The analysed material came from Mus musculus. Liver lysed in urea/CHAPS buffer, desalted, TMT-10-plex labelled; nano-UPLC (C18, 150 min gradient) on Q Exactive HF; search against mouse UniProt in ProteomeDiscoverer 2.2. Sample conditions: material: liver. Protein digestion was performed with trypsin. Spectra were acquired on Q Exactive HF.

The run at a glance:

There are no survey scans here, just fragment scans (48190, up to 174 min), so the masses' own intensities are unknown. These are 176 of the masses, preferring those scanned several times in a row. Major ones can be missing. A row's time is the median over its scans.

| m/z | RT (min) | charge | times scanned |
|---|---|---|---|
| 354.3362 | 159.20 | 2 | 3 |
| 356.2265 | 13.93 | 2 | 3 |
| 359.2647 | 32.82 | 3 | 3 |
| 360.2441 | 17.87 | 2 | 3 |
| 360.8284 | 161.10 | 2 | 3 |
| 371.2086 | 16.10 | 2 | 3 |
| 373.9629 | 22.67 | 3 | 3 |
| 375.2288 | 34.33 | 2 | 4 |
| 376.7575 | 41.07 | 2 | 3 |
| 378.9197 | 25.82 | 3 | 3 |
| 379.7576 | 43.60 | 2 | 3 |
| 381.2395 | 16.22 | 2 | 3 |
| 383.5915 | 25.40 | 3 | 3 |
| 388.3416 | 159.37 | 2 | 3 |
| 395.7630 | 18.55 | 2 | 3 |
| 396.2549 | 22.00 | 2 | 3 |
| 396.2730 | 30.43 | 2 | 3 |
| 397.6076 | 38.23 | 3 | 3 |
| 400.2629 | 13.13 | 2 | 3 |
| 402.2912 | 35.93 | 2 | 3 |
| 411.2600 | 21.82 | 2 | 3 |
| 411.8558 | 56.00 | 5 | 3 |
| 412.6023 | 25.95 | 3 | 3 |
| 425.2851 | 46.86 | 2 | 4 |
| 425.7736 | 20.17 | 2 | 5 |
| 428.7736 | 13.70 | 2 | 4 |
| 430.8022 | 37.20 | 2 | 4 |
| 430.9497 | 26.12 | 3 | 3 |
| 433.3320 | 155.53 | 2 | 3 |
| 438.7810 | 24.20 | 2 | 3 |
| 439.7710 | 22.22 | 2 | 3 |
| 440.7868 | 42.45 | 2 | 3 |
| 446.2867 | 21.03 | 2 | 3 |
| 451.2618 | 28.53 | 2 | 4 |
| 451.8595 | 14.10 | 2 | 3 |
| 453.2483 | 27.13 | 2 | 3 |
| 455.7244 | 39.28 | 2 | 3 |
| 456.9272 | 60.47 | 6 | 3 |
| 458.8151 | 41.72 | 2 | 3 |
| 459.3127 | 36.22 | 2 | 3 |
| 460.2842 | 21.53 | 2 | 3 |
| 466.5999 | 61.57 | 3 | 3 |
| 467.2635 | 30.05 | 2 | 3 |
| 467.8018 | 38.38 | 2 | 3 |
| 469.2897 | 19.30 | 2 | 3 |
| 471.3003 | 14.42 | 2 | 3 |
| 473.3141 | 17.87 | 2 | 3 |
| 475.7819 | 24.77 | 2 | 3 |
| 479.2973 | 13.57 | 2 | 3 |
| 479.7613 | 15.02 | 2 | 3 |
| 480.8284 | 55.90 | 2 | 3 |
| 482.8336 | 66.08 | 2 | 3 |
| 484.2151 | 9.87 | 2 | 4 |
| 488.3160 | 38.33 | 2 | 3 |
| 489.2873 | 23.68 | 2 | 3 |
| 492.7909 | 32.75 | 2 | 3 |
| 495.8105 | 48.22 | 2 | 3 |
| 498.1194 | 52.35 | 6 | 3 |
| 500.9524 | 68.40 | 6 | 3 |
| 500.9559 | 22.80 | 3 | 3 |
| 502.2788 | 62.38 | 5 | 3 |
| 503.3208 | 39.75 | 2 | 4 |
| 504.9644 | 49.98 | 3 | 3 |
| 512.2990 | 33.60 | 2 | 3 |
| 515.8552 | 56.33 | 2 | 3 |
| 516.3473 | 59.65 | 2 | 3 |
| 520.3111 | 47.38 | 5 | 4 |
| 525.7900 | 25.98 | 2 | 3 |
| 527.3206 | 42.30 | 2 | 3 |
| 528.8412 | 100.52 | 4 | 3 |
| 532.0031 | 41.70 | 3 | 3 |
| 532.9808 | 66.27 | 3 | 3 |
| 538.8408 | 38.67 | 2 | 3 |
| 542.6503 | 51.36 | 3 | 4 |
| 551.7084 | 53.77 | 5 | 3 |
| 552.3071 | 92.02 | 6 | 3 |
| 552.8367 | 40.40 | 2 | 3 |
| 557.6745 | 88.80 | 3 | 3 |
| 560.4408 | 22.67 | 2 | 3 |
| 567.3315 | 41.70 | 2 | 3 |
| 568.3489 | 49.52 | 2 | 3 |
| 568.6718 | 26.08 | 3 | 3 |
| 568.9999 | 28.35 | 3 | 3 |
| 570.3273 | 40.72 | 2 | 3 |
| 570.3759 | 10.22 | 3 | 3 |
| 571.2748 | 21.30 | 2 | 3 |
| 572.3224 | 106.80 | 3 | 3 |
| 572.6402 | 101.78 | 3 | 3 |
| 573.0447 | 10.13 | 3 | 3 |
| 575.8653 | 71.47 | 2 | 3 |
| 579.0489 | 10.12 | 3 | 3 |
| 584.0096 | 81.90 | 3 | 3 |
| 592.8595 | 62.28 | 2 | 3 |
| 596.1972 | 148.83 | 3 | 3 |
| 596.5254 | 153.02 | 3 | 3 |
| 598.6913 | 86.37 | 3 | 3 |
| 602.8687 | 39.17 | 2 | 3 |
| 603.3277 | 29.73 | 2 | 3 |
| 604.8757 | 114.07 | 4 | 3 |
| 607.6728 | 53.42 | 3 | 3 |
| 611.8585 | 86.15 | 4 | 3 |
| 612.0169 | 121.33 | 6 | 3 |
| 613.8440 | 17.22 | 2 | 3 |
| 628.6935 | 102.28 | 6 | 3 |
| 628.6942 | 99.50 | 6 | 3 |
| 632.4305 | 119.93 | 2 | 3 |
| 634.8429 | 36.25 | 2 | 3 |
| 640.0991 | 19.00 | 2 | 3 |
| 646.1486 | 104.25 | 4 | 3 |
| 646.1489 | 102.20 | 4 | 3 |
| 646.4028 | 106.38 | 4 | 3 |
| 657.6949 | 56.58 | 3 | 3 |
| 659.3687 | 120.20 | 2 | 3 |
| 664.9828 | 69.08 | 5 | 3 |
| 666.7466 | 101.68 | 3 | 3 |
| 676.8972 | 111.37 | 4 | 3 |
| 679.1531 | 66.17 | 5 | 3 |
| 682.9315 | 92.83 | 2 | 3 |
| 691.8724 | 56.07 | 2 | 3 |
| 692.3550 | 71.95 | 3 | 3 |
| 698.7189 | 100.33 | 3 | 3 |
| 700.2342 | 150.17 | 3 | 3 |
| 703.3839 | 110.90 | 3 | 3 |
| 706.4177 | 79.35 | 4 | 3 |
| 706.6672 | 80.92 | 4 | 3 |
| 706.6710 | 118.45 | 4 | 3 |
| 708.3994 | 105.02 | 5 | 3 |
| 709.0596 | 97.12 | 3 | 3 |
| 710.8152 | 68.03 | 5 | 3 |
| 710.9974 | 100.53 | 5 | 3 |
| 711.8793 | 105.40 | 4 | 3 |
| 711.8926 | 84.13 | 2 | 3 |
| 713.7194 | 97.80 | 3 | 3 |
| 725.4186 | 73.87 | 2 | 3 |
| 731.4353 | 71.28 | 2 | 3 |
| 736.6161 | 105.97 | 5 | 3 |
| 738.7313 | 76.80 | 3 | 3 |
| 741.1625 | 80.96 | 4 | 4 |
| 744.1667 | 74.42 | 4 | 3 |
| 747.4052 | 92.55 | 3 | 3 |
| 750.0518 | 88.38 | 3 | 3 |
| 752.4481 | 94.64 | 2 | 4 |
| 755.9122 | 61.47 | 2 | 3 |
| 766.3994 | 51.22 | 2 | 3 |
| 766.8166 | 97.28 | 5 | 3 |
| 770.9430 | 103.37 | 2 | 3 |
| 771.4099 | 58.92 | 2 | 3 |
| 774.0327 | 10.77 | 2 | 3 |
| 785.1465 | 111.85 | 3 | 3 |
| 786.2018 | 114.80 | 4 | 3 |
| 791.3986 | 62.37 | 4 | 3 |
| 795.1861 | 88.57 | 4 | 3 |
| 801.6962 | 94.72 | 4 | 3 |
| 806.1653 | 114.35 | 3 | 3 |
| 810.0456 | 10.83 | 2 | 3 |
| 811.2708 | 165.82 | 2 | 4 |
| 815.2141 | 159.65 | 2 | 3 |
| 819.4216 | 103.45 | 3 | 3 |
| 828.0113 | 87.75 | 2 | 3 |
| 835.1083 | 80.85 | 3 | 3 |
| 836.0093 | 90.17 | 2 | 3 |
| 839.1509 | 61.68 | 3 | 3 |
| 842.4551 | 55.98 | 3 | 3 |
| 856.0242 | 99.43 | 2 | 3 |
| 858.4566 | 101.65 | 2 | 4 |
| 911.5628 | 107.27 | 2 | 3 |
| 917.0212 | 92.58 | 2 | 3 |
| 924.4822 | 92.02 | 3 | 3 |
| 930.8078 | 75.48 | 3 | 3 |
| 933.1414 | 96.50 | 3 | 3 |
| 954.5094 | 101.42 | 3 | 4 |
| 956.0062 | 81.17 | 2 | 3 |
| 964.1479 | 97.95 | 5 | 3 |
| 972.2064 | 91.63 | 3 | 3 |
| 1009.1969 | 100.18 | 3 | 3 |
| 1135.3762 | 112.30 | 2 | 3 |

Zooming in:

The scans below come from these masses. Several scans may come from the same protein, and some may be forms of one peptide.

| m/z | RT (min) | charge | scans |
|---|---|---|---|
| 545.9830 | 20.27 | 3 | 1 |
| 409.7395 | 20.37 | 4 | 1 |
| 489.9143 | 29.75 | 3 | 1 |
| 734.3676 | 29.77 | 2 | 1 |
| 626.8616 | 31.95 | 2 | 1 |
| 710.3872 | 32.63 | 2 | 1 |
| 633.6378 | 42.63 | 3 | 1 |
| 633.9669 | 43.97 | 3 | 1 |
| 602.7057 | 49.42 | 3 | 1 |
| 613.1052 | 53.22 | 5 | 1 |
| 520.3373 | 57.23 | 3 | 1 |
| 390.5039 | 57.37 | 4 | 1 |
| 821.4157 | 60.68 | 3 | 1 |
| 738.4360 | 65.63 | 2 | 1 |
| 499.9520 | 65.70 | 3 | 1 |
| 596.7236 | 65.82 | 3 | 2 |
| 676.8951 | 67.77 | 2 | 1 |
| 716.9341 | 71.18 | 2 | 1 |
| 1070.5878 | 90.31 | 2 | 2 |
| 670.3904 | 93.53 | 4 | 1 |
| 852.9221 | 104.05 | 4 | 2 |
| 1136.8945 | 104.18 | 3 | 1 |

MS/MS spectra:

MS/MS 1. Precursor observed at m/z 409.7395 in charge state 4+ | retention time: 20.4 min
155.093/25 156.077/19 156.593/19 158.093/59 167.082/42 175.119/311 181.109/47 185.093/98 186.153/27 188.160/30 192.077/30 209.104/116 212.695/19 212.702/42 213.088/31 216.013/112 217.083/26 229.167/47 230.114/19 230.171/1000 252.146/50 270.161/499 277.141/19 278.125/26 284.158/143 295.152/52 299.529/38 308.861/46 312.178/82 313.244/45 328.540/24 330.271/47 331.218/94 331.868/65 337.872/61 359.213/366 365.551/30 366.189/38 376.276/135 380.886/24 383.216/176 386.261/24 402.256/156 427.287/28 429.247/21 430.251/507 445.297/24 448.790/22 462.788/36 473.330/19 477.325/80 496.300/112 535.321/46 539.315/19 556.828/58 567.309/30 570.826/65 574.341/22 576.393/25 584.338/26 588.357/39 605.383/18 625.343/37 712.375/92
Marked peaks:
156.593	y2(2+)
158.093	y1-NH3
175.119	y1
181.109	int AH-CO
209.104	int AH
217.083	int SE
230.171	tag ion
284.158	b3(2+)
295.152	y2-NH3
308.861	b4(3+)
312.178	y2
331.218	a1
337.872	b5(3+)
359.213	b1
366.189	y3-NH3
380.886	b6(3+)
383.216	y3
402.256	a2
427.287	int K[TMT6plex]S-H2O
430.251	b2
445.297	int K[TMT6plex]S
462.788	b4(2+)
496.300	y4
535.321	y7(2+)
539.315	a3
567.309	b3
570.826	b6(2+)
574.341	int K[TMT6plex]SE
625.343	y5
712.375	y6
Assignment: [TMT6plex]-EAHK[TMT6plex]SEIAHR, near certain
Source protein: Albumin (Alb, P07724)

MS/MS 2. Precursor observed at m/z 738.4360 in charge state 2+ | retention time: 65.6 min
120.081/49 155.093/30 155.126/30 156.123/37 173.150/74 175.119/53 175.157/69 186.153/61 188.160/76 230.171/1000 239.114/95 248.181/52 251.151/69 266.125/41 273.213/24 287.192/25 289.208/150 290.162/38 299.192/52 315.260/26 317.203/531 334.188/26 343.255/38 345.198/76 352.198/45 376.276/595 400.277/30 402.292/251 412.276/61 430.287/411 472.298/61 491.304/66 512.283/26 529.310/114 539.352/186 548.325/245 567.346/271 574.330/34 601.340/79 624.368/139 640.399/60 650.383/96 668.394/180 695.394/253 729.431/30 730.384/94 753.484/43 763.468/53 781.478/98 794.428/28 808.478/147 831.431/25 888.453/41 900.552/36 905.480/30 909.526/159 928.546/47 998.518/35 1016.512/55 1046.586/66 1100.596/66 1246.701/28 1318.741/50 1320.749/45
Marked peaks:
120.081	Imm-F
230.171	tag ion
239.114	int HT
251.151	int LH
289.208	a1
317.203	b1
334.188	int LHT-H2O
352.198	int LHT
376.276	y1
402.292	a2
412.276	b2-H2O
430.287	b2
491.304	y2
539.352	a3
548.325	y3
567.346	b3
640.399	a4
650.383	b4-H2O
668.394	b4
695.394	y4
729.431	p-H2O(2+)
753.484	a5
763.468	b5-H2O
781.478	b5
808.478	y5
900.552	a6
909.526	y6
928.546	b6
1046.586	y7
1100.596	b8
Assignment: [TMT6plex]-SLHTLFGDK[TMT6plex], near certain
Source protein: Albumin (Alb, P07724)

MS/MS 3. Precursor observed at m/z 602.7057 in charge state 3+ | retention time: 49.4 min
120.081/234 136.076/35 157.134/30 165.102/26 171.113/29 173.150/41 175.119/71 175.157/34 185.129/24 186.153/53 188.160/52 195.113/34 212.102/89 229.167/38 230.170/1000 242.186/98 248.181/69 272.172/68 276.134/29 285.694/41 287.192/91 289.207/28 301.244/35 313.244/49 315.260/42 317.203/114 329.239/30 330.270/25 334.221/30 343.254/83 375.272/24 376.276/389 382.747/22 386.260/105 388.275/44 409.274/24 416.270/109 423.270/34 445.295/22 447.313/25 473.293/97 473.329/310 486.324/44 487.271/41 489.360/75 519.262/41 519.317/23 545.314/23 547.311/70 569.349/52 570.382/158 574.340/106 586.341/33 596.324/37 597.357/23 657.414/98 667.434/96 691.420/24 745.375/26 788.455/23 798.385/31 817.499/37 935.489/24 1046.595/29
Marked peaks:
120.081	Imm-F
157.134	a2
185.129	b2
230.170	tag ion
285.694	y3(2+)
334.221	y4(2+)
376.276	y1
382.747	y5(2+)
473.293	b6(2+)
473.329	y2
570.382	y3
667.434	y4
Assignment: LAFQQK[TMT6plex]PPPPPK[TMT6plex], near certain
Source protein: ATP-dependent clpX-like chaperone, mitochondrial (Clpx, Q9JHS4)

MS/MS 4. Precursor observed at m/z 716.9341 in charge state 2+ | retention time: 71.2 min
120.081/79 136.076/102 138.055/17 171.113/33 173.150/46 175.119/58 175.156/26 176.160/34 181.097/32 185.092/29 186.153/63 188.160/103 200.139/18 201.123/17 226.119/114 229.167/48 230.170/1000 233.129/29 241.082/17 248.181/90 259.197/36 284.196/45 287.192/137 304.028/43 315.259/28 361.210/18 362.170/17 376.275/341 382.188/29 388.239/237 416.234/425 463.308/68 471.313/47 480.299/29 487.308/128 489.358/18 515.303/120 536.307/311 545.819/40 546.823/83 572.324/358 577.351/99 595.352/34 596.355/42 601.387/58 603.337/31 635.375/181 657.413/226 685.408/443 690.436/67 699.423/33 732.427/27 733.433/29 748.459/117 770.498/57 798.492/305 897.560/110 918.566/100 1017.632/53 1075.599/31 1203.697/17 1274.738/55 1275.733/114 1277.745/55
Marked peaks:
171.113	int GL
230.170	tag ion
259.197	a1
284.196	int GLL
287.192	b1
376.275	y1
388.239	a2
416.234	b2
487.308	a3
515.303	b3
536.307	y2
572.324	b4
635.375	y3
657.413	a5
685.408	b5
748.459	y4
770.498	a6
798.492	b6
897.560	b7
918.566	y6
1017.632	y7
Assignment: [TMT6plex]-GEVGLLVC[Carbamidomethyl]K[TMT6plex], near certain
Source protein: Long-chain fatty acid transport protein 2 (Slc27a2, O35488)

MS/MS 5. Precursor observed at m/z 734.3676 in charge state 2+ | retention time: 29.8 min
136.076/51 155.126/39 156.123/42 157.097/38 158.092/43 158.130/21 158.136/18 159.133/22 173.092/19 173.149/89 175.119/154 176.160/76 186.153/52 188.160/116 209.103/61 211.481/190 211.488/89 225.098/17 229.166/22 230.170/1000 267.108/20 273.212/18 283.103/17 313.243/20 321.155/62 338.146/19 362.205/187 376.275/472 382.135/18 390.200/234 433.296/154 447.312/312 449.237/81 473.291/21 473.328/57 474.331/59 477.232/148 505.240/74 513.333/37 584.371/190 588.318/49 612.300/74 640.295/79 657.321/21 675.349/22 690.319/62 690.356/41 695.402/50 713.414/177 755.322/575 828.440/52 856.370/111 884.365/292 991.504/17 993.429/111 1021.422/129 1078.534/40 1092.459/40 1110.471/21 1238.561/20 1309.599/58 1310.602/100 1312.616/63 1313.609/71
Marked peaks:
136.076	Imm-Y
209.103	int HA
230.170	tag ion
267.108	int EH
338.146	int EHA
362.205	a1
376.275	y1
382.135	int DEH
390.200	b1
447.312	y2
449.237	a2
477.232	b2
584.371	y3
612.300	a3
640.295	b3
695.402	y4-H2O
713.414	y4
755.322	b4
828.440	y5
856.370	a5
884.365	b5
991.504	y6
993.429	a6
1021.422	b6
1078.534	y7
1092.459	b7
Assignment: [TMT6plex]-C[Carbamidomethyl]SYDEHAK[TMT6plex], near certain
Source protein: Albumin (Alb, P07724)

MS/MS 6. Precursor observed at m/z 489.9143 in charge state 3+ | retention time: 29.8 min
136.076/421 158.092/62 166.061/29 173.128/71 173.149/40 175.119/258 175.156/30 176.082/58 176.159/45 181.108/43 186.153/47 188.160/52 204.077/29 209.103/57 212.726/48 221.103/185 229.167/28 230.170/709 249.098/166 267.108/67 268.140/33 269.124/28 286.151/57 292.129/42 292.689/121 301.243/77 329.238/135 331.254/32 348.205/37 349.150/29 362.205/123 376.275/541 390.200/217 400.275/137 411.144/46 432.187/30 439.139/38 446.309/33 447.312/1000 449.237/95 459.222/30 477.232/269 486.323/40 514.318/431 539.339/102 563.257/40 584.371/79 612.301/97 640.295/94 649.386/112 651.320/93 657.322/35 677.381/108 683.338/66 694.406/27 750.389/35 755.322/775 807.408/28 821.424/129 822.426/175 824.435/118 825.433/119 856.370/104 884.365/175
The same neutral mass as scan 5, at another charge and at about the same time. Recurring here: that scan's b1, b2, b3, b4, b5, y1, y2 and y3.
Marked peaks:
136.076	Imm-Y
181.108	int HA-CO
209.103	int HA
230.170	tag ion
249.098	int EH-H2O
267.108	int EH
292.689	y3(2+)
348.205	y4-H2O(2+)
362.205	a1
376.275	y1
390.200	b1
447.312	y2
449.237	a2
459.222	b2-H2O
477.232	b2
584.371	y3
612.301	a3
640.295	b3
755.322	b4
856.370	a5
884.365	b5
Assignment: [TMT6plex]-C[Carbamidomethyl]SYDEHAK[TMT6plex], near certain
Source protein: Albumin (Alb, P07724)

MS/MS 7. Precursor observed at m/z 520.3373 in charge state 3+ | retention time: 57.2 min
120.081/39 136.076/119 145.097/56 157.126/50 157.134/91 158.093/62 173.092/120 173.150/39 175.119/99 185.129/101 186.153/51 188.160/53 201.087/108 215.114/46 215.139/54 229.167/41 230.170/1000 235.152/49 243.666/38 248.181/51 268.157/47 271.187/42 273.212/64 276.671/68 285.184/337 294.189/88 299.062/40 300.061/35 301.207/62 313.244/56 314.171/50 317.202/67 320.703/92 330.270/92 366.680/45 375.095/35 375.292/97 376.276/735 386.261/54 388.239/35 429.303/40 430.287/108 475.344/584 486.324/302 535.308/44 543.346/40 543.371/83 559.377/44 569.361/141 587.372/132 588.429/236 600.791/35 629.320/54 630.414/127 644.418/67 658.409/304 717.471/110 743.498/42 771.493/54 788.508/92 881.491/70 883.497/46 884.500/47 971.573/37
Marked peaks:
145.097	int TA-CO
157.134	int AL-CO
173.092	int TA
185.129	int AL
201.087	int AE
230.170	tag ion
235.152	b2-NH3(2+)
243.666	b2(2+)
285.184	b3-H2O(2+)
294.189	b3(2+)
314.171	int LAE
320.703	b4-H2O(2+)
330.270	a1
376.276	y1
475.344	y2
486.324	b2
559.377	a3
569.361	b3-H2O
587.372	b3
588.429	y3
630.414	a4
658.409	b4
717.471	y4
743.498	a5
771.493	b5
788.508	y5
971.573	b7
Assignment: K[TMT6plex]QTALAELVK[TMT6plex], very likely
Source protein: Albumin (Alb, P07724)

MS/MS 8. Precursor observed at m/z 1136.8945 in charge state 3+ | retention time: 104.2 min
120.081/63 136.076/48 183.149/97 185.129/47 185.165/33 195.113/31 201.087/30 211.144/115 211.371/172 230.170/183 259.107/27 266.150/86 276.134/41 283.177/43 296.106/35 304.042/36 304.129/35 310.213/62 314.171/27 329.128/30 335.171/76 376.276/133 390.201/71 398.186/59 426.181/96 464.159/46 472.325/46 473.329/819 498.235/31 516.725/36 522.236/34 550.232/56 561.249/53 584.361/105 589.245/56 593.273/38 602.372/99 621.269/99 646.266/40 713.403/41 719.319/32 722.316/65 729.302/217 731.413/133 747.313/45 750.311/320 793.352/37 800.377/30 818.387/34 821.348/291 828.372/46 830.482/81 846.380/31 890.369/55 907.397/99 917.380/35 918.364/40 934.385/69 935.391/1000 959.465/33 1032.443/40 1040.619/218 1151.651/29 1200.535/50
Marked peaks:
120.081	Imm-F
136.076	Imm-Y
183.149	int PL-CO
185.129	int LA
195.113	int PP
201.087	int AE
211.144	int PL
230.170	tag ion
266.150	int PPA
276.134	int FQ
310.213	int PLV
314.171	int LAE
329.128	int PAC[Carbamidomethyl]
376.276	y1
390.201	b1
426.181	int PPAC[Carbamidomethyl]
473.329	y2
522.236	a2
550.232	b2
584.361	y3-H2O
589.245	int PPAC[Carbamidomethyl]Y
593.273	a3
602.372	y3
621.269	b3
646.266	int PPAC[Carbamidomethyl]YG
713.403	y4-H2O
722.316	a4
731.413	y4
750.311	b4
793.352	a5
821.348	b5
830.482	y5
907.397	a6
917.380	b6-H2O
918.364	b6-NH3
935.391	b6
1032.443	b7
1040.619	y7
1151.651	y8-NH3
1200.535	b9
Assignment: [TMT6plex]-C[Carbamidomethyl]C[Carbamidomethyl]AEANPPAC[Carbamidomethyl]YGTVLAEFQPLVEEPK[TMT6plex], near certain
Source protein: Albumin (Alb, P07724)

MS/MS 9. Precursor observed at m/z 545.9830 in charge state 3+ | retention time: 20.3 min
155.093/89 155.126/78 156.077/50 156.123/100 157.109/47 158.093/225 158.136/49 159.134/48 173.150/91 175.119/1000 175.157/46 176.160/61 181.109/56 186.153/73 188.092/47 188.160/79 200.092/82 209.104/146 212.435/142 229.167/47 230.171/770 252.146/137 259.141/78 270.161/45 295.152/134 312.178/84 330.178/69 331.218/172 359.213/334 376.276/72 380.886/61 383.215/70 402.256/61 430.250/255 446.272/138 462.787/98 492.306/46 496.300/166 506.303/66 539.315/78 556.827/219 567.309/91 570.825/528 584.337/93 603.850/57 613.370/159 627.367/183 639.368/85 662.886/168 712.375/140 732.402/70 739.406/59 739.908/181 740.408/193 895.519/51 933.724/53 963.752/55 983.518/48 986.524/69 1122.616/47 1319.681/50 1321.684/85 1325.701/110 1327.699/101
The same neutral mass as scan 1, at another charge and at about the same time. Recurring here: scan 1's b3, b4(2+), b6(2+), y1, y2, y3, y4 and y6.
Marked peaks:
157.109	y1-H2O
158.093	y1-NH3
175.119	y1
181.109	int AH-CO
209.104	int AH
230.171	tag ion
295.152	y2-NH3
312.178	y2
331.218	a1
359.213	b1
383.215	y3
402.256	a2
430.250	b2
462.787	b4(2+)
496.300	y4
506.303	b5(2+)
539.315	a3
567.309	b3
570.825	b6(2+)
603.850	y8(2+)
627.367	b7(2+)
639.368	y9(2+)
662.886	b8(2+)
712.375	y6
Assignment: [TMT6plex]-EAHK[TMT6plex]SEIAHR, near certain
Source protein: Albumin (Alb, P07724)

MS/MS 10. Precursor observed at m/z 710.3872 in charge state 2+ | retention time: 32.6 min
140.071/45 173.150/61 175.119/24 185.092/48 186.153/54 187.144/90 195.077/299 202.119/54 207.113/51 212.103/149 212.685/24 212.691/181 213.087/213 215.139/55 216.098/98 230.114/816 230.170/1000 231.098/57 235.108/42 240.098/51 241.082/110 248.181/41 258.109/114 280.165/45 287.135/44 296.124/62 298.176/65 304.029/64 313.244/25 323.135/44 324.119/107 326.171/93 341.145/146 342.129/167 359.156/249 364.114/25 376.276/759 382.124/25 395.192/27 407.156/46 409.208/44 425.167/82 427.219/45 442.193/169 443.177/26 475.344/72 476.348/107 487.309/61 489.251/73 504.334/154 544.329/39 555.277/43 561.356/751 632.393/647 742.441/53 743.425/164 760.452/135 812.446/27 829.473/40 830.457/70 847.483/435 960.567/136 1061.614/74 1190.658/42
Marked peaks:
187.144	int TL-CO
202.119	a2
212.103	b2-H2O
213.087	b2-NH3
215.139	int TL
216.098	int SQ
230.114	b2
230.170	tag ion
231.098	int ET
240.098	int QE-H2O
258.109	int QE
287.135	int SQA
341.145	b3-H2O
342.129	b3-NH3
359.156	b3
376.276	y1
442.193	b4-H2O
443.177	b4-NH3
487.309	y2-NH3
504.334	y2
544.329	y3-NH3
555.277	b5-H2O
561.356	y3
632.393	y4
743.425	y5-NH3
760.452	y5
829.473	y6-H2O
830.457	y6-NH3
847.483	y6
960.567	y7
1061.614	y8
1190.658	y9
Assignment: TQETLSQAGQK[TMT6plex], near certain
Source protein: Tumor protein D54 (Tpd52l2, Q9CYZ2)

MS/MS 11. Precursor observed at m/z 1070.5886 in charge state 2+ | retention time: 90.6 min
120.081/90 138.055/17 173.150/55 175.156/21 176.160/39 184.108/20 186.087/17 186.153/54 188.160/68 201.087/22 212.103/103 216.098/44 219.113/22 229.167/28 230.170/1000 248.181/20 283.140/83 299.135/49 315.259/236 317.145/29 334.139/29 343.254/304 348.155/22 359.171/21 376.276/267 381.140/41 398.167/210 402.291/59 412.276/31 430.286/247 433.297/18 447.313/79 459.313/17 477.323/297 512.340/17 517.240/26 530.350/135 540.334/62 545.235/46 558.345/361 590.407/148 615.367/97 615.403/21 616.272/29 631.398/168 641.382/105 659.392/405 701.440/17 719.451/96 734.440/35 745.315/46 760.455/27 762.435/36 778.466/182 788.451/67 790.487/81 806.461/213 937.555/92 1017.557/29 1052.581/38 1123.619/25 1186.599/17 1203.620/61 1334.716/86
Marked peaks:
120.081	Imm-F
184.108	int PN-CO
186.087	int NA
201.087	int AE
212.103	int PN
216.098	int SQ
219.113	int FA
230.170	tag ion
283.140	int PNA
299.135	int SQT-H2O
315.259	a1
317.145	int SQT
334.139	int ADF
343.254	b1
348.155	int FAE
359.171	int FPN
376.276	y1
398.167	int PNAD
402.291	a2
412.276	b2-H2O
430.286	b2
459.313	y2-H2O
477.323	y2
530.350	a3
540.334	b3-H2O
545.235	int PNADF
558.345	b3
590.407	y3
616.272	int PNADFA
631.398	a4
641.382	b4-H2O
659.392	b4
701.440	y4-H2O
719.451	y4
778.466	a5
788.451	b5-H2O
790.487	y5
806.461	b5
937.555	y6
1017.557	b7
1052.581	y7
1123.619	y8
1186.599	b9-NH3
1203.620	b9
1334.716	y10
Assignment: [TMT6plex]-LSQTFPNADFAEITK[TMT6plex], near certain
Source protein: Albumin (Alb, P07724)

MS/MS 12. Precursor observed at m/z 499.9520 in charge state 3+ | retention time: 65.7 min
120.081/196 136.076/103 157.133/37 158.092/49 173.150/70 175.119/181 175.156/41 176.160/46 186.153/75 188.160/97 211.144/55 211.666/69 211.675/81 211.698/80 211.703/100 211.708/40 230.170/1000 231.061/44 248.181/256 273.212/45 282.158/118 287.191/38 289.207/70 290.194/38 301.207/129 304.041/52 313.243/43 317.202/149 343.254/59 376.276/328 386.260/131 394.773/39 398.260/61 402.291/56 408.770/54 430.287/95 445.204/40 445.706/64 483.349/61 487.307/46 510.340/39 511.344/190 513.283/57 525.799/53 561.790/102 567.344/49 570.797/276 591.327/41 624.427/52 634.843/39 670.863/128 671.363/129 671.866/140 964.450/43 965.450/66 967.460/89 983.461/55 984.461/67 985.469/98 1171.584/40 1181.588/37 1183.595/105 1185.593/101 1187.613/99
Relative to scan 2, the neutral mass is about 21.98 Da heavier. Shared peaks include scan 2's b1, b2, b3 and y1. Moved by the same mass: that scan's y2 to 513.283.
Marked peaks:
120.081	Imm-F
230.170	tag ion
289.207	a1
317.202	b1
376.276	y1
402.291	a2
430.287	b2
513.283	y2
561.790	b8(2+)
567.344	b3
591.327	y8(2+)
Assignment: [TMT6plex]-SLHTLFGDK[TMT6plex] + a sodium ion in place of a proton (+21.982 Da) (site open), very likely
Source protein: Albumin (Alb, P07724)

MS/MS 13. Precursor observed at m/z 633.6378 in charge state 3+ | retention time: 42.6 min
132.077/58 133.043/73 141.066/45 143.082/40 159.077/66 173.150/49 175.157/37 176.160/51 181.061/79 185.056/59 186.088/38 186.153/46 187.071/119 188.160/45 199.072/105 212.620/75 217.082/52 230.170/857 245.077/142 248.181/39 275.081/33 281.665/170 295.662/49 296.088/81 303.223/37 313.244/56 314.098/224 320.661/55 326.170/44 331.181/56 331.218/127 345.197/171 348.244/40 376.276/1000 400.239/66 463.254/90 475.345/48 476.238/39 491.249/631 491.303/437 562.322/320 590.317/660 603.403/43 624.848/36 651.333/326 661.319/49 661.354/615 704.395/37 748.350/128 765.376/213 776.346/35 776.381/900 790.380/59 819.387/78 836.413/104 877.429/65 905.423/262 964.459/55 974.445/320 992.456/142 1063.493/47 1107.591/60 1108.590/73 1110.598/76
Marked peaks:
133.043	Imm-C(cam)
141.066	int SA-H2O
143.082	int AA
159.077	int SA
186.088	int AN
187.071	int AD
199.072	int ES-H2O
217.082	int ES
230.170	tag ion
245.077	int DE
275.081	int NC[Carbamidomethyl]
303.223	a1
326.170	y3(2+)
331.218	b1
376.276	y1
463.254	a2
491.249	b2
491.303	y2
562.322	a3
590.317	b3
651.333	y3
661.354	b4
748.350	y4-NH3
765.376	y4
776.381	b5
819.387	y5-NH3
836.413	y5
877.429	a6
905.423	b6
964.459	a7
974.445	b7-H2O
992.456	b7
1063.493	b8
Assignment: [TMT6plex]-TC[Carbamidomethyl]VADESAANC[Carbamidomethyl]DK[TMT6plex], near certain
Source protein: Albumin (Alb, P07724)

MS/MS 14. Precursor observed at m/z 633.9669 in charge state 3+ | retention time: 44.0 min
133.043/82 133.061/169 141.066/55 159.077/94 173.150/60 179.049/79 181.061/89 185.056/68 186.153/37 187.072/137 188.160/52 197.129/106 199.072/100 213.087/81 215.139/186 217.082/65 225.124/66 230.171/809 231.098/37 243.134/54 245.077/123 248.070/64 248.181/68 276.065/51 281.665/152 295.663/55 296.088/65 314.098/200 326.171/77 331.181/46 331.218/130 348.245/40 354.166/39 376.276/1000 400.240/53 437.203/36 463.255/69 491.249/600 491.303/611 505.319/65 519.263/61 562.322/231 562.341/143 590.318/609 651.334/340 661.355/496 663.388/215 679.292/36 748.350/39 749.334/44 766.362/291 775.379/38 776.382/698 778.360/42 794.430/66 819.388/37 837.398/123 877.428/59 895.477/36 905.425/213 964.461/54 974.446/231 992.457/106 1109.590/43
Against scan 13, the neutral mass is about 0.99 Da heavier. Recurring here: scan 13's b4, b5, b6, b7, y1, y2, y3 and y3(2+). Shifted by that mass: scan 13's y4 to 766.362, y5 to 837.398.
Marked peaks:
133.043	Imm-C(cam)
141.066	int SA-H2O
159.077	int SA
187.072	int AD
199.072	int ES-H2O
217.082	int ES
230.171	tag ion
245.077	int DE
248.070	int N[Deamidated]C[Carbamidomethyl]-CO
276.065	int N[Deamidated]C[Carbamidomethyl]
326.171	y3(2+)
331.218	b1
376.276	y1
463.255	a2
491.249	b2
491.303	y2
562.322	a3
590.318	b3
651.334	y3
661.355	b4
748.350	y4-H2O
749.334	y4-NH3
766.362	y4
776.382	b5
819.388	y5-H2O
837.398	y5
877.428	a6
905.425	b6
964.461	a7
974.446	b7-H2O
992.457	b7
Assignment: [TMT6plex]-TC[Carbamidomethyl]VADESAAN[Deamidated]C[Carbamidomethyl]DK[TMT6plex], near certain
Source protein: Albumin (Alb, P07724)

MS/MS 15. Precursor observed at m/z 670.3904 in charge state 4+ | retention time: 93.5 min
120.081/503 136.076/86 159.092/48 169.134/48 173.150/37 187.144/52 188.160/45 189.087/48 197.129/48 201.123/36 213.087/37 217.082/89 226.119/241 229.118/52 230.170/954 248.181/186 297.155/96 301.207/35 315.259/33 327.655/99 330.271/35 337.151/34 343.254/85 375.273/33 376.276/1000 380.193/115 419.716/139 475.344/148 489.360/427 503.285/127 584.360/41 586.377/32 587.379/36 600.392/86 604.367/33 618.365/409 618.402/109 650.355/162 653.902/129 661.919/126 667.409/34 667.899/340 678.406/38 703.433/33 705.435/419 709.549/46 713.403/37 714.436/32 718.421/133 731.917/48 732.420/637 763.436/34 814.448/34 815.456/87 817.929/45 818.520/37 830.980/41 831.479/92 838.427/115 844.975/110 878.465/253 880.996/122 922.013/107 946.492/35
Marked peaks:
120.081	Imm-F
189.087	int SE-CO
201.123	int IS
217.082	int SE
226.119	int PQ
229.118	int LD
230.170	tag ion
297.155	int PQA
315.259	a1
343.254	b1
376.276	y1
489.360	y2
503.285	b2
586.377	int LDK[TMT6plex]
600.392	y3-H2O
618.365	b6(2+)
618.402	y3
650.355	b3
667.899	b7(2+)
705.435	y4
732.420	b8(2+)
763.436	b4
818.520	y5
844.975	b10(2+)
878.465	b5
922.013	b12-H2O(2+)
Assignment: [TMT6plex]-LC[Carbamidomethyl]FLDK[TMT6plex]VEPQATISEIK[TMT6plex], near certain
Source protein: Very-long-chain enoyl-CoA reductase (Tecr, Q9CY27)

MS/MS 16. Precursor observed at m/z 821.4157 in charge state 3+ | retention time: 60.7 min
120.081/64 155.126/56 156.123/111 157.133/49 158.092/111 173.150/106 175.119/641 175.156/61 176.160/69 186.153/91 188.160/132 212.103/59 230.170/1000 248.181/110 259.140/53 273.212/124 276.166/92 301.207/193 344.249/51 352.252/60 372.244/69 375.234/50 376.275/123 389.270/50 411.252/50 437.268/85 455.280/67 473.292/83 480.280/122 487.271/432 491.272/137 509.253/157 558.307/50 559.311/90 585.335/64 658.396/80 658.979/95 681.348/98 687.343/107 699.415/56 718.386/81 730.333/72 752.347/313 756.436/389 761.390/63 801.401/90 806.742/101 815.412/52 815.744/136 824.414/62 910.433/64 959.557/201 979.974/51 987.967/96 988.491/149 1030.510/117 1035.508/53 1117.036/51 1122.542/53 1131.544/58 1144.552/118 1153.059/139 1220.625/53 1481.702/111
Marked peaks:
120.081	Imm-F
158.092	y1-NH3
175.119	y1
212.103	int PN
230.170	tag ion
259.140	y2-NH3
273.212	a1
276.166	y2
301.207	b1
344.249	a2
372.244	b2
375.234	y3
473.292	int DK[TMT6plex]
487.271	b3
491.272	b5(2+)
585.335	y5-NH3
699.415	y6
756.436	y7
815.412	p-H2O(3+)
815.744	p-NH3(3+)
979.974	y15-NH3(2+)
987.967	b14(2+)
988.491	y15(2+)
1035.508	b15-H2O(2+)
1220.625	y11
1481.702	y13
Assignment: [TMT6plex]-AADK[TMT6plex]DTC[Carbamidomethyl]FSTEGPNLVTR with a sodium ion in place of a proton (+21.982 Da); the site is not settled, very likely
Source protein: Albumin (Alb, P07724)

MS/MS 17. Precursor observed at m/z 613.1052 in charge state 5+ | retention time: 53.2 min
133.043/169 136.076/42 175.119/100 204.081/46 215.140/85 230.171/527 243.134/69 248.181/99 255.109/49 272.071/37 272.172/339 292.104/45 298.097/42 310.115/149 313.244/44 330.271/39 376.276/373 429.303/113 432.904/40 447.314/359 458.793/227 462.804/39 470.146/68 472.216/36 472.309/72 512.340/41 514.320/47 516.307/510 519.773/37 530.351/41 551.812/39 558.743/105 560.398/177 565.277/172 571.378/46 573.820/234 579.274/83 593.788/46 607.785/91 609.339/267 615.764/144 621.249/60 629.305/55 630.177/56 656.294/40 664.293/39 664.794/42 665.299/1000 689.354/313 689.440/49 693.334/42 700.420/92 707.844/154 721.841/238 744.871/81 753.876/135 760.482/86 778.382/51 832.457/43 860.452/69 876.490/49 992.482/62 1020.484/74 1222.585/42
Marked peaks:
133.043	Imm-C(cam)
215.140	int LE-CO
230.171	tag ion
243.134	int LE
298.097	int C[Carbamidomethyl]H
310.115	int HGD
376.276	y1
429.303	y2-H2O
447.314	y2
458.793	y6(2+)
470.146	int C[Carbamidomethyl]HGD
472.216	int DRAE
472.309	int NK[TMT6plex]
516.307	y7(2+)
560.398	y3
571.378	b3
573.820	y8(2+)
579.274	b7(2+)
607.785	b8(2+)
609.339	y9(2+)
656.294	b9-H2O(2+)
665.299	b9(2+)
689.354	y10(2+)
689.440	y4
700.420	b4
721.841	b10(2+)
744.871	y11-H2O(2+)
753.876	y11(2+)
760.482	y5
778.382	b11(2+)
832.457	a5
860.452	b5
992.482	a6
1020.484	b6
Assignment: VNK[TMT6plex]EC[Carbamidomethyl]C[Carbamidomethyl]HGDLLEC[Carbamidomethyl]ADDRAELAK[TMT6plex], near certain
Source protein: Albumin (Alb, P07724)

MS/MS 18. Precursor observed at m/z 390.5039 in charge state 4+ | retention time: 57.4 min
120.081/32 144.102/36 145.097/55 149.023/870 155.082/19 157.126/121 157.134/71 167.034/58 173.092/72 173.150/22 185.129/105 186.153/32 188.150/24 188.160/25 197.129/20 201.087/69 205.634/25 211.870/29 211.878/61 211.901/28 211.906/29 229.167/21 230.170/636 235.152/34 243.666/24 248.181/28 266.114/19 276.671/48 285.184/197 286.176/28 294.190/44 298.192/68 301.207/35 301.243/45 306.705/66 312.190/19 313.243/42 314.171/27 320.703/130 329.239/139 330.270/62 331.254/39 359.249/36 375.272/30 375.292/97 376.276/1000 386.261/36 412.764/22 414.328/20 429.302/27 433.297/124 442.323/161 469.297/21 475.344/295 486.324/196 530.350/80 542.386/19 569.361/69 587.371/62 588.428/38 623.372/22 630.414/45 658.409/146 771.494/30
The same neutral mass as scan 7, in a different charge state and at about the same time. Recurring here: scan 7's b2(2+), b3, b3(2+), b4, b5, y1, y2 and y3.
Marked peaks:
230.170	tag ion
235.152	b2-NH3(2+)
243.666	b2(2+)
285.184	b3-H2O(2+)
286.176	int TAL
294.190	b3(2+)
314.171	int LAE
320.703	b4-H2O(2+)
330.270	a1
359.249	y1-NH3
376.276	y1
412.764	b6-H2O(2+)
469.297	b2-NH3
475.344	y2
486.324	b2
569.361	b3-H2O
587.371	b3
588.428	y3
630.414	a4
658.409	b4
771.494	b5
Assignment: K[TMT6plex]QTALAELVK[TMT6plex], very likely
Source protein: Albumin (Alb, P07724)

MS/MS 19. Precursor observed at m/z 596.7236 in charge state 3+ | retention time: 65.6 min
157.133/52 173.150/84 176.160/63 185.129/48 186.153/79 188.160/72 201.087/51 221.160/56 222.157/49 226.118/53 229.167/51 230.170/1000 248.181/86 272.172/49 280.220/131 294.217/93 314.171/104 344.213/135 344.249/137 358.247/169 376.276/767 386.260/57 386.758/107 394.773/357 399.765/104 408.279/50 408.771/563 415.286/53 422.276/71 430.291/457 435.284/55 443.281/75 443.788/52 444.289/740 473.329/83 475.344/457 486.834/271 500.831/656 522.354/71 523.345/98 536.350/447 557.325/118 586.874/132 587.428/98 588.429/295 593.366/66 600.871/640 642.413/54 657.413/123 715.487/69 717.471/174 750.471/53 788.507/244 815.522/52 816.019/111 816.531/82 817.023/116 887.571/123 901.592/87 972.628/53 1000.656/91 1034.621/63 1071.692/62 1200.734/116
Against scan 7, the neutral mass is about 229.16 Da heavier. Shared peaks include scan 7's y1, y2, y3, y4 and y5. Moved by the same mass, divided by the ion's charge: that scan's b2 to 715.487, b2(2+) to 358.247, b3 to 816.531, b3(2+) to 408.771, b4 to 887.571.
Marked peaks:
157.133	int AL-CO
185.129	int AL
201.087	int AE
230.170	tag ion
294.217	b1(2+)
314.171	int LAE
358.247	b2(2+)
376.276	y1
399.765	b3-H2O(2+)
408.771	b3(2+)
435.284	b4-H2O(2+)
444.289	b4(2+)
475.344	y2
500.831	b5(2+)
536.350	b6(2+)
587.428	b1
588.429	y3
600.871	b7(2+)
657.413	b8(2+)
715.487	b2
717.471	y4
788.507	y5
816.531	b3
887.571	b4
901.592	y6
972.628	y7
1000.656	b5
1071.692	b6
1200.734	b7
Assignment: [TMT6plex]-K[TMT6plex]QTALAELVK[TMT6plex], near certain
Source protein: Albumin (Alb, P07724)

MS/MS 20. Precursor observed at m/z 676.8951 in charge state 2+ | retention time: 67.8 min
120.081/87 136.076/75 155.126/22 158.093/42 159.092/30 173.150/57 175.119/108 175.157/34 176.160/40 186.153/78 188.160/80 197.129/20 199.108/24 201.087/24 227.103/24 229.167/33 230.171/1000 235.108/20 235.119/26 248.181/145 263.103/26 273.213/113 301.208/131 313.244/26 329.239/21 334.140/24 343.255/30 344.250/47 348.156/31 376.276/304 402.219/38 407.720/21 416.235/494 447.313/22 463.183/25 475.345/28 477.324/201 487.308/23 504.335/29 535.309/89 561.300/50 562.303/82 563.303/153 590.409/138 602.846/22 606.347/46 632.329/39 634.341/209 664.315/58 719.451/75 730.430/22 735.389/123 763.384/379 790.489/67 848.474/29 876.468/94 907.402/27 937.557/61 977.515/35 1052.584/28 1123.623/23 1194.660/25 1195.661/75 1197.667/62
Against scan 11, the neutral mass is about 787.39 Da lighter. The peaks in common include that scan's y1, y2, y3, y4, y5, y6 and y7. Shifted by that mass: scan 11's b9 to 416.235 (b2 here).
Marked peaks:
120.081	Imm-F
201.087	int AE
230.171	tag ion
235.108	int DF-CO
263.103	int DF
273.213	a1
301.208	b1
334.140	int DFA
348.156	int FAE
376.276	y1
416.235	b2
463.183	int DFAE
477.324	y2
535.309	a3
563.303	b3
590.409	y3
606.347	a4
634.341	b4
719.451	y4
735.389	a5
763.384	b5
790.489	y5
848.474	a6
876.468	b6
937.557	y6
977.515	b7
1052.584	y7
Assignment: [TMT6plex]-ADFAEITK[TMT6plex], near certain
Source protein: Albumin (Alb, P07724)

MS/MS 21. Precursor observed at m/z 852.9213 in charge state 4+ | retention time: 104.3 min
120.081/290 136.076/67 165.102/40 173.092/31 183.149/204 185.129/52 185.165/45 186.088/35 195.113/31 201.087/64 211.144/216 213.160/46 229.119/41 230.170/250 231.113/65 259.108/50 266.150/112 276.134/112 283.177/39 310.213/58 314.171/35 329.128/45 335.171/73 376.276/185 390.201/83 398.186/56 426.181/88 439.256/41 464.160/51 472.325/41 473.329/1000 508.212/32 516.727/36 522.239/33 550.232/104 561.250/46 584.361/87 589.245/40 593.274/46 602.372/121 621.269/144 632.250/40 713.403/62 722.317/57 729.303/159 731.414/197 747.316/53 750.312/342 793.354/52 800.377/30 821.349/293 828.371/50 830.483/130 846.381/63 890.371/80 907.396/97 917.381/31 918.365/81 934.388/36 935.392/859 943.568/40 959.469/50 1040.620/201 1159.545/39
Same neutral mass as scan 8, at another charge and at about the same time. Shared peaks include scan 8's b5, b6, y1, y2, y3, y4, y5 and y7.
Marked peaks:
120.081	Imm-F
136.076	Imm-Y
173.092	int AE-CO
183.149	int PL-CO
185.129	int LA
185.165	int VL-CO
186.088	int AN
195.113	int PP
201.087	int AE
211.144	int PL
213.160	int VL
229.119	int VE
230.170	tag ion
266.150	int PPA
276.134	int FQ
310.213	int PLV
314.171	int LAE
329.128	int PAC[Carbamidomethyl]
376.276	y1
390.201	b1
426.181	int PPAC[Carbamidomethyl]
439.256	int PLVE
473.329	y2
522.239	a2
550.232	b2
584.361	y3-H2O
589.245	int PPAC[Carbamidomethyl]Y
593.274	a3
602.372	y3
621.269	b3
713.403	y4-H2O
722.317	a4
731.414	y4
750.312	b4
793.354	a5
821.349	b5
830.483	y5
907.396	a6
917.381	b6-H2O
918.365	b6-NH3
935.392	b6
943.568	y6
1040.620	y7
Assignment: [TMT6plex]-C[Carbamidomethyl]C[Carbamidomethyl]AEANPPAC[Carbamidomethyl]YGTVLAEFQPLVEEPK[TMT6plex], near certain
Source protein: Albumin (Alb, P07724)

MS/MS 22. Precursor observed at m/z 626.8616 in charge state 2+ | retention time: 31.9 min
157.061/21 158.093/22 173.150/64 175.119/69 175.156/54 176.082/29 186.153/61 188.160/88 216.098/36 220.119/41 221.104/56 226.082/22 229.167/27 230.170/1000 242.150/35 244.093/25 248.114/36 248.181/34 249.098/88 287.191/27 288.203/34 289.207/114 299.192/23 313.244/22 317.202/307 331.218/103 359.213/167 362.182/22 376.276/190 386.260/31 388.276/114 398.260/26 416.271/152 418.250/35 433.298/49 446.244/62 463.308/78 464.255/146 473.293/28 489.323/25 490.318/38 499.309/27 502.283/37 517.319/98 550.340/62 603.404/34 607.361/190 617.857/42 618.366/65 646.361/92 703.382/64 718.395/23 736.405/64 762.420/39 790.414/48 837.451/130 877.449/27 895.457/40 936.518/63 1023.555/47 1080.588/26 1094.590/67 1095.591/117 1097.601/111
Marked peaks:
230.170	tag ion
289.207	a1
317.202	b1
376.276	y1
388.276	a2
398.260	b2-H2O
416.271	b2
463.308	y2
489.323	a3
499.309	b3-H2O
517.319	b3
550.340	y3
607.361	y4
617.857	p-H2O(2+)
618.366	a4
646.361	b4
703.382	b5
718.395	y5-H2O
736.405	y5
762.420	a6
790.414	b6
837.451	y6
877.449	b7
936.518	y7
Assignment: [TMT6plex]-SVTEGSSK[TMT6plex], near certain
Source protein: ATP-dependent clpX-like chaperone, mitochondrial (Clpx, Q9JHS4)

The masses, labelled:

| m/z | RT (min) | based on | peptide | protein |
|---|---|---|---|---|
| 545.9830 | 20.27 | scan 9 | [TMT6plex]-EAHK[TMT6plex]SEIAHR | Alb |
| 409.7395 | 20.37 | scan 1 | [TMT6plex]-EAHK[TMT6plex]SEIAHR | Alb |
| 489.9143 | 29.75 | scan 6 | [TMT6plex]-C[Carbamidomethyl]SYDEHAK[TMT6plex] | Alb |
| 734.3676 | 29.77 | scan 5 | [TMT6plex]-C[Carbamidomethyl]SYDEHAK[TMT6plex] | Alb |
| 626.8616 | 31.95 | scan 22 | [TMT6plex]-SVTEGSSK[TMT6plex] | Clpx |
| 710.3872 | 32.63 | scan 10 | TQETLSQAGQK[TMT6plex] | Tpd52l2 |
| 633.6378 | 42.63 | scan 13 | [TMT6plex]-TC[Carbamidomethyl]VADESAANC[Carbamidomethyl]DK[TMT6plex] | Alb |
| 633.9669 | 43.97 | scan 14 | [TMT6plex]-TC[Carbamidomethyl]VADESAAN[Deamidated]C[Carbamidomethyl]DK[TMT6plex] | Alb |
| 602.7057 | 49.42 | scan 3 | LAFQQK[TMT6plex]PPPPPK[TMT6plex] | Clpx |
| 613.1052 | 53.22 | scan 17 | VNK[TMT6plex]EC[Carbamidomethyl]C[Carbamidomethyl]HGDLLEC[Carbamidomethyl]ADDRAELAK[TMT6plex] | Alb |
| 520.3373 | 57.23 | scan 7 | K[TMT6plex]QTALAELVK[TMT6plex] | Alb |
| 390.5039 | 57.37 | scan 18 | K[TMT6plex]QTALAELVK[TMT6plex] | Alb |
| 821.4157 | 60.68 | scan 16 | [TMT6plex]-AADK[TMT6plex]DTC[Carbamidomethyl]FSTEGPNLVTR + a sodium ion in place of a proton (+21.982 Da) (site open) | Alb |
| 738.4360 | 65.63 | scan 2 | [TMT6plex]-SLHTLFGDK[TMT6plex] | Alb |
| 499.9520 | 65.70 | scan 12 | [TMT6plex]-SLHTLFGDK[TMT6plex] and a sodium ion in place of a proton (+21.982 Da), position not fixed by the fragments | Alb |
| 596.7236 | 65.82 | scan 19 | [TMT6plex]-K[TMT6plex]QTALAELVK[TMT6plex] | Alb |
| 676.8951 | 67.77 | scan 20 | [TMT6plex]-ADFAEITK[TMT6plex] | Alb |
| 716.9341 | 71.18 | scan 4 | [TMT6plex]-GEVGLLVC[Carbamidomethyl]K[TMT6plex] | Slc27a2 |
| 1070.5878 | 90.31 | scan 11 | [TMT6plex]-LSQTFPNADFAEITK[TMT6plex] | Alb |
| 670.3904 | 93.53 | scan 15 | [TMT6plex]-LC[Carbamidomethyl]FLDK[TMT6plex]VEPQATISEIK[TMT6plex] | Tecr |
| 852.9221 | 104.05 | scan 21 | [TMT6plex]-C[Carbamidomethyl]C[Carbamidomethyl]AEANPPAC[Carbamidomethyl]YGTVLAEFQPLVEEPK[TMT6plex] | Alb |
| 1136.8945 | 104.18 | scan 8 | [TMT6plex]-C[Carbamidomethyl]C[Carbamidomethyl]AEANPPAC[Carbamidomethyl]YGTVLAEFQPLVEEPK[TMT6plex] | Alb |

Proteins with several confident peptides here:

- Scans 1, 2, 5, 6, 7, 8, 9, 11, 12, 13, 14, 16, 17, 18, 19, 20 and 21: 10 peptides of Albumin (Alb, P07724). These scans cover residues 25-34, 58-65, 76-97, 243-257, 265-286, 384-409, 549-558 and 585-602 of its 608 residues.
- Scans 3 and 22: 2 peptides of ATP-dependent clpX-like chaperone, mitochondrial (Clpx, Q9JHS4). These scans cover residues 83-90 and 160-171 of its 634 residues.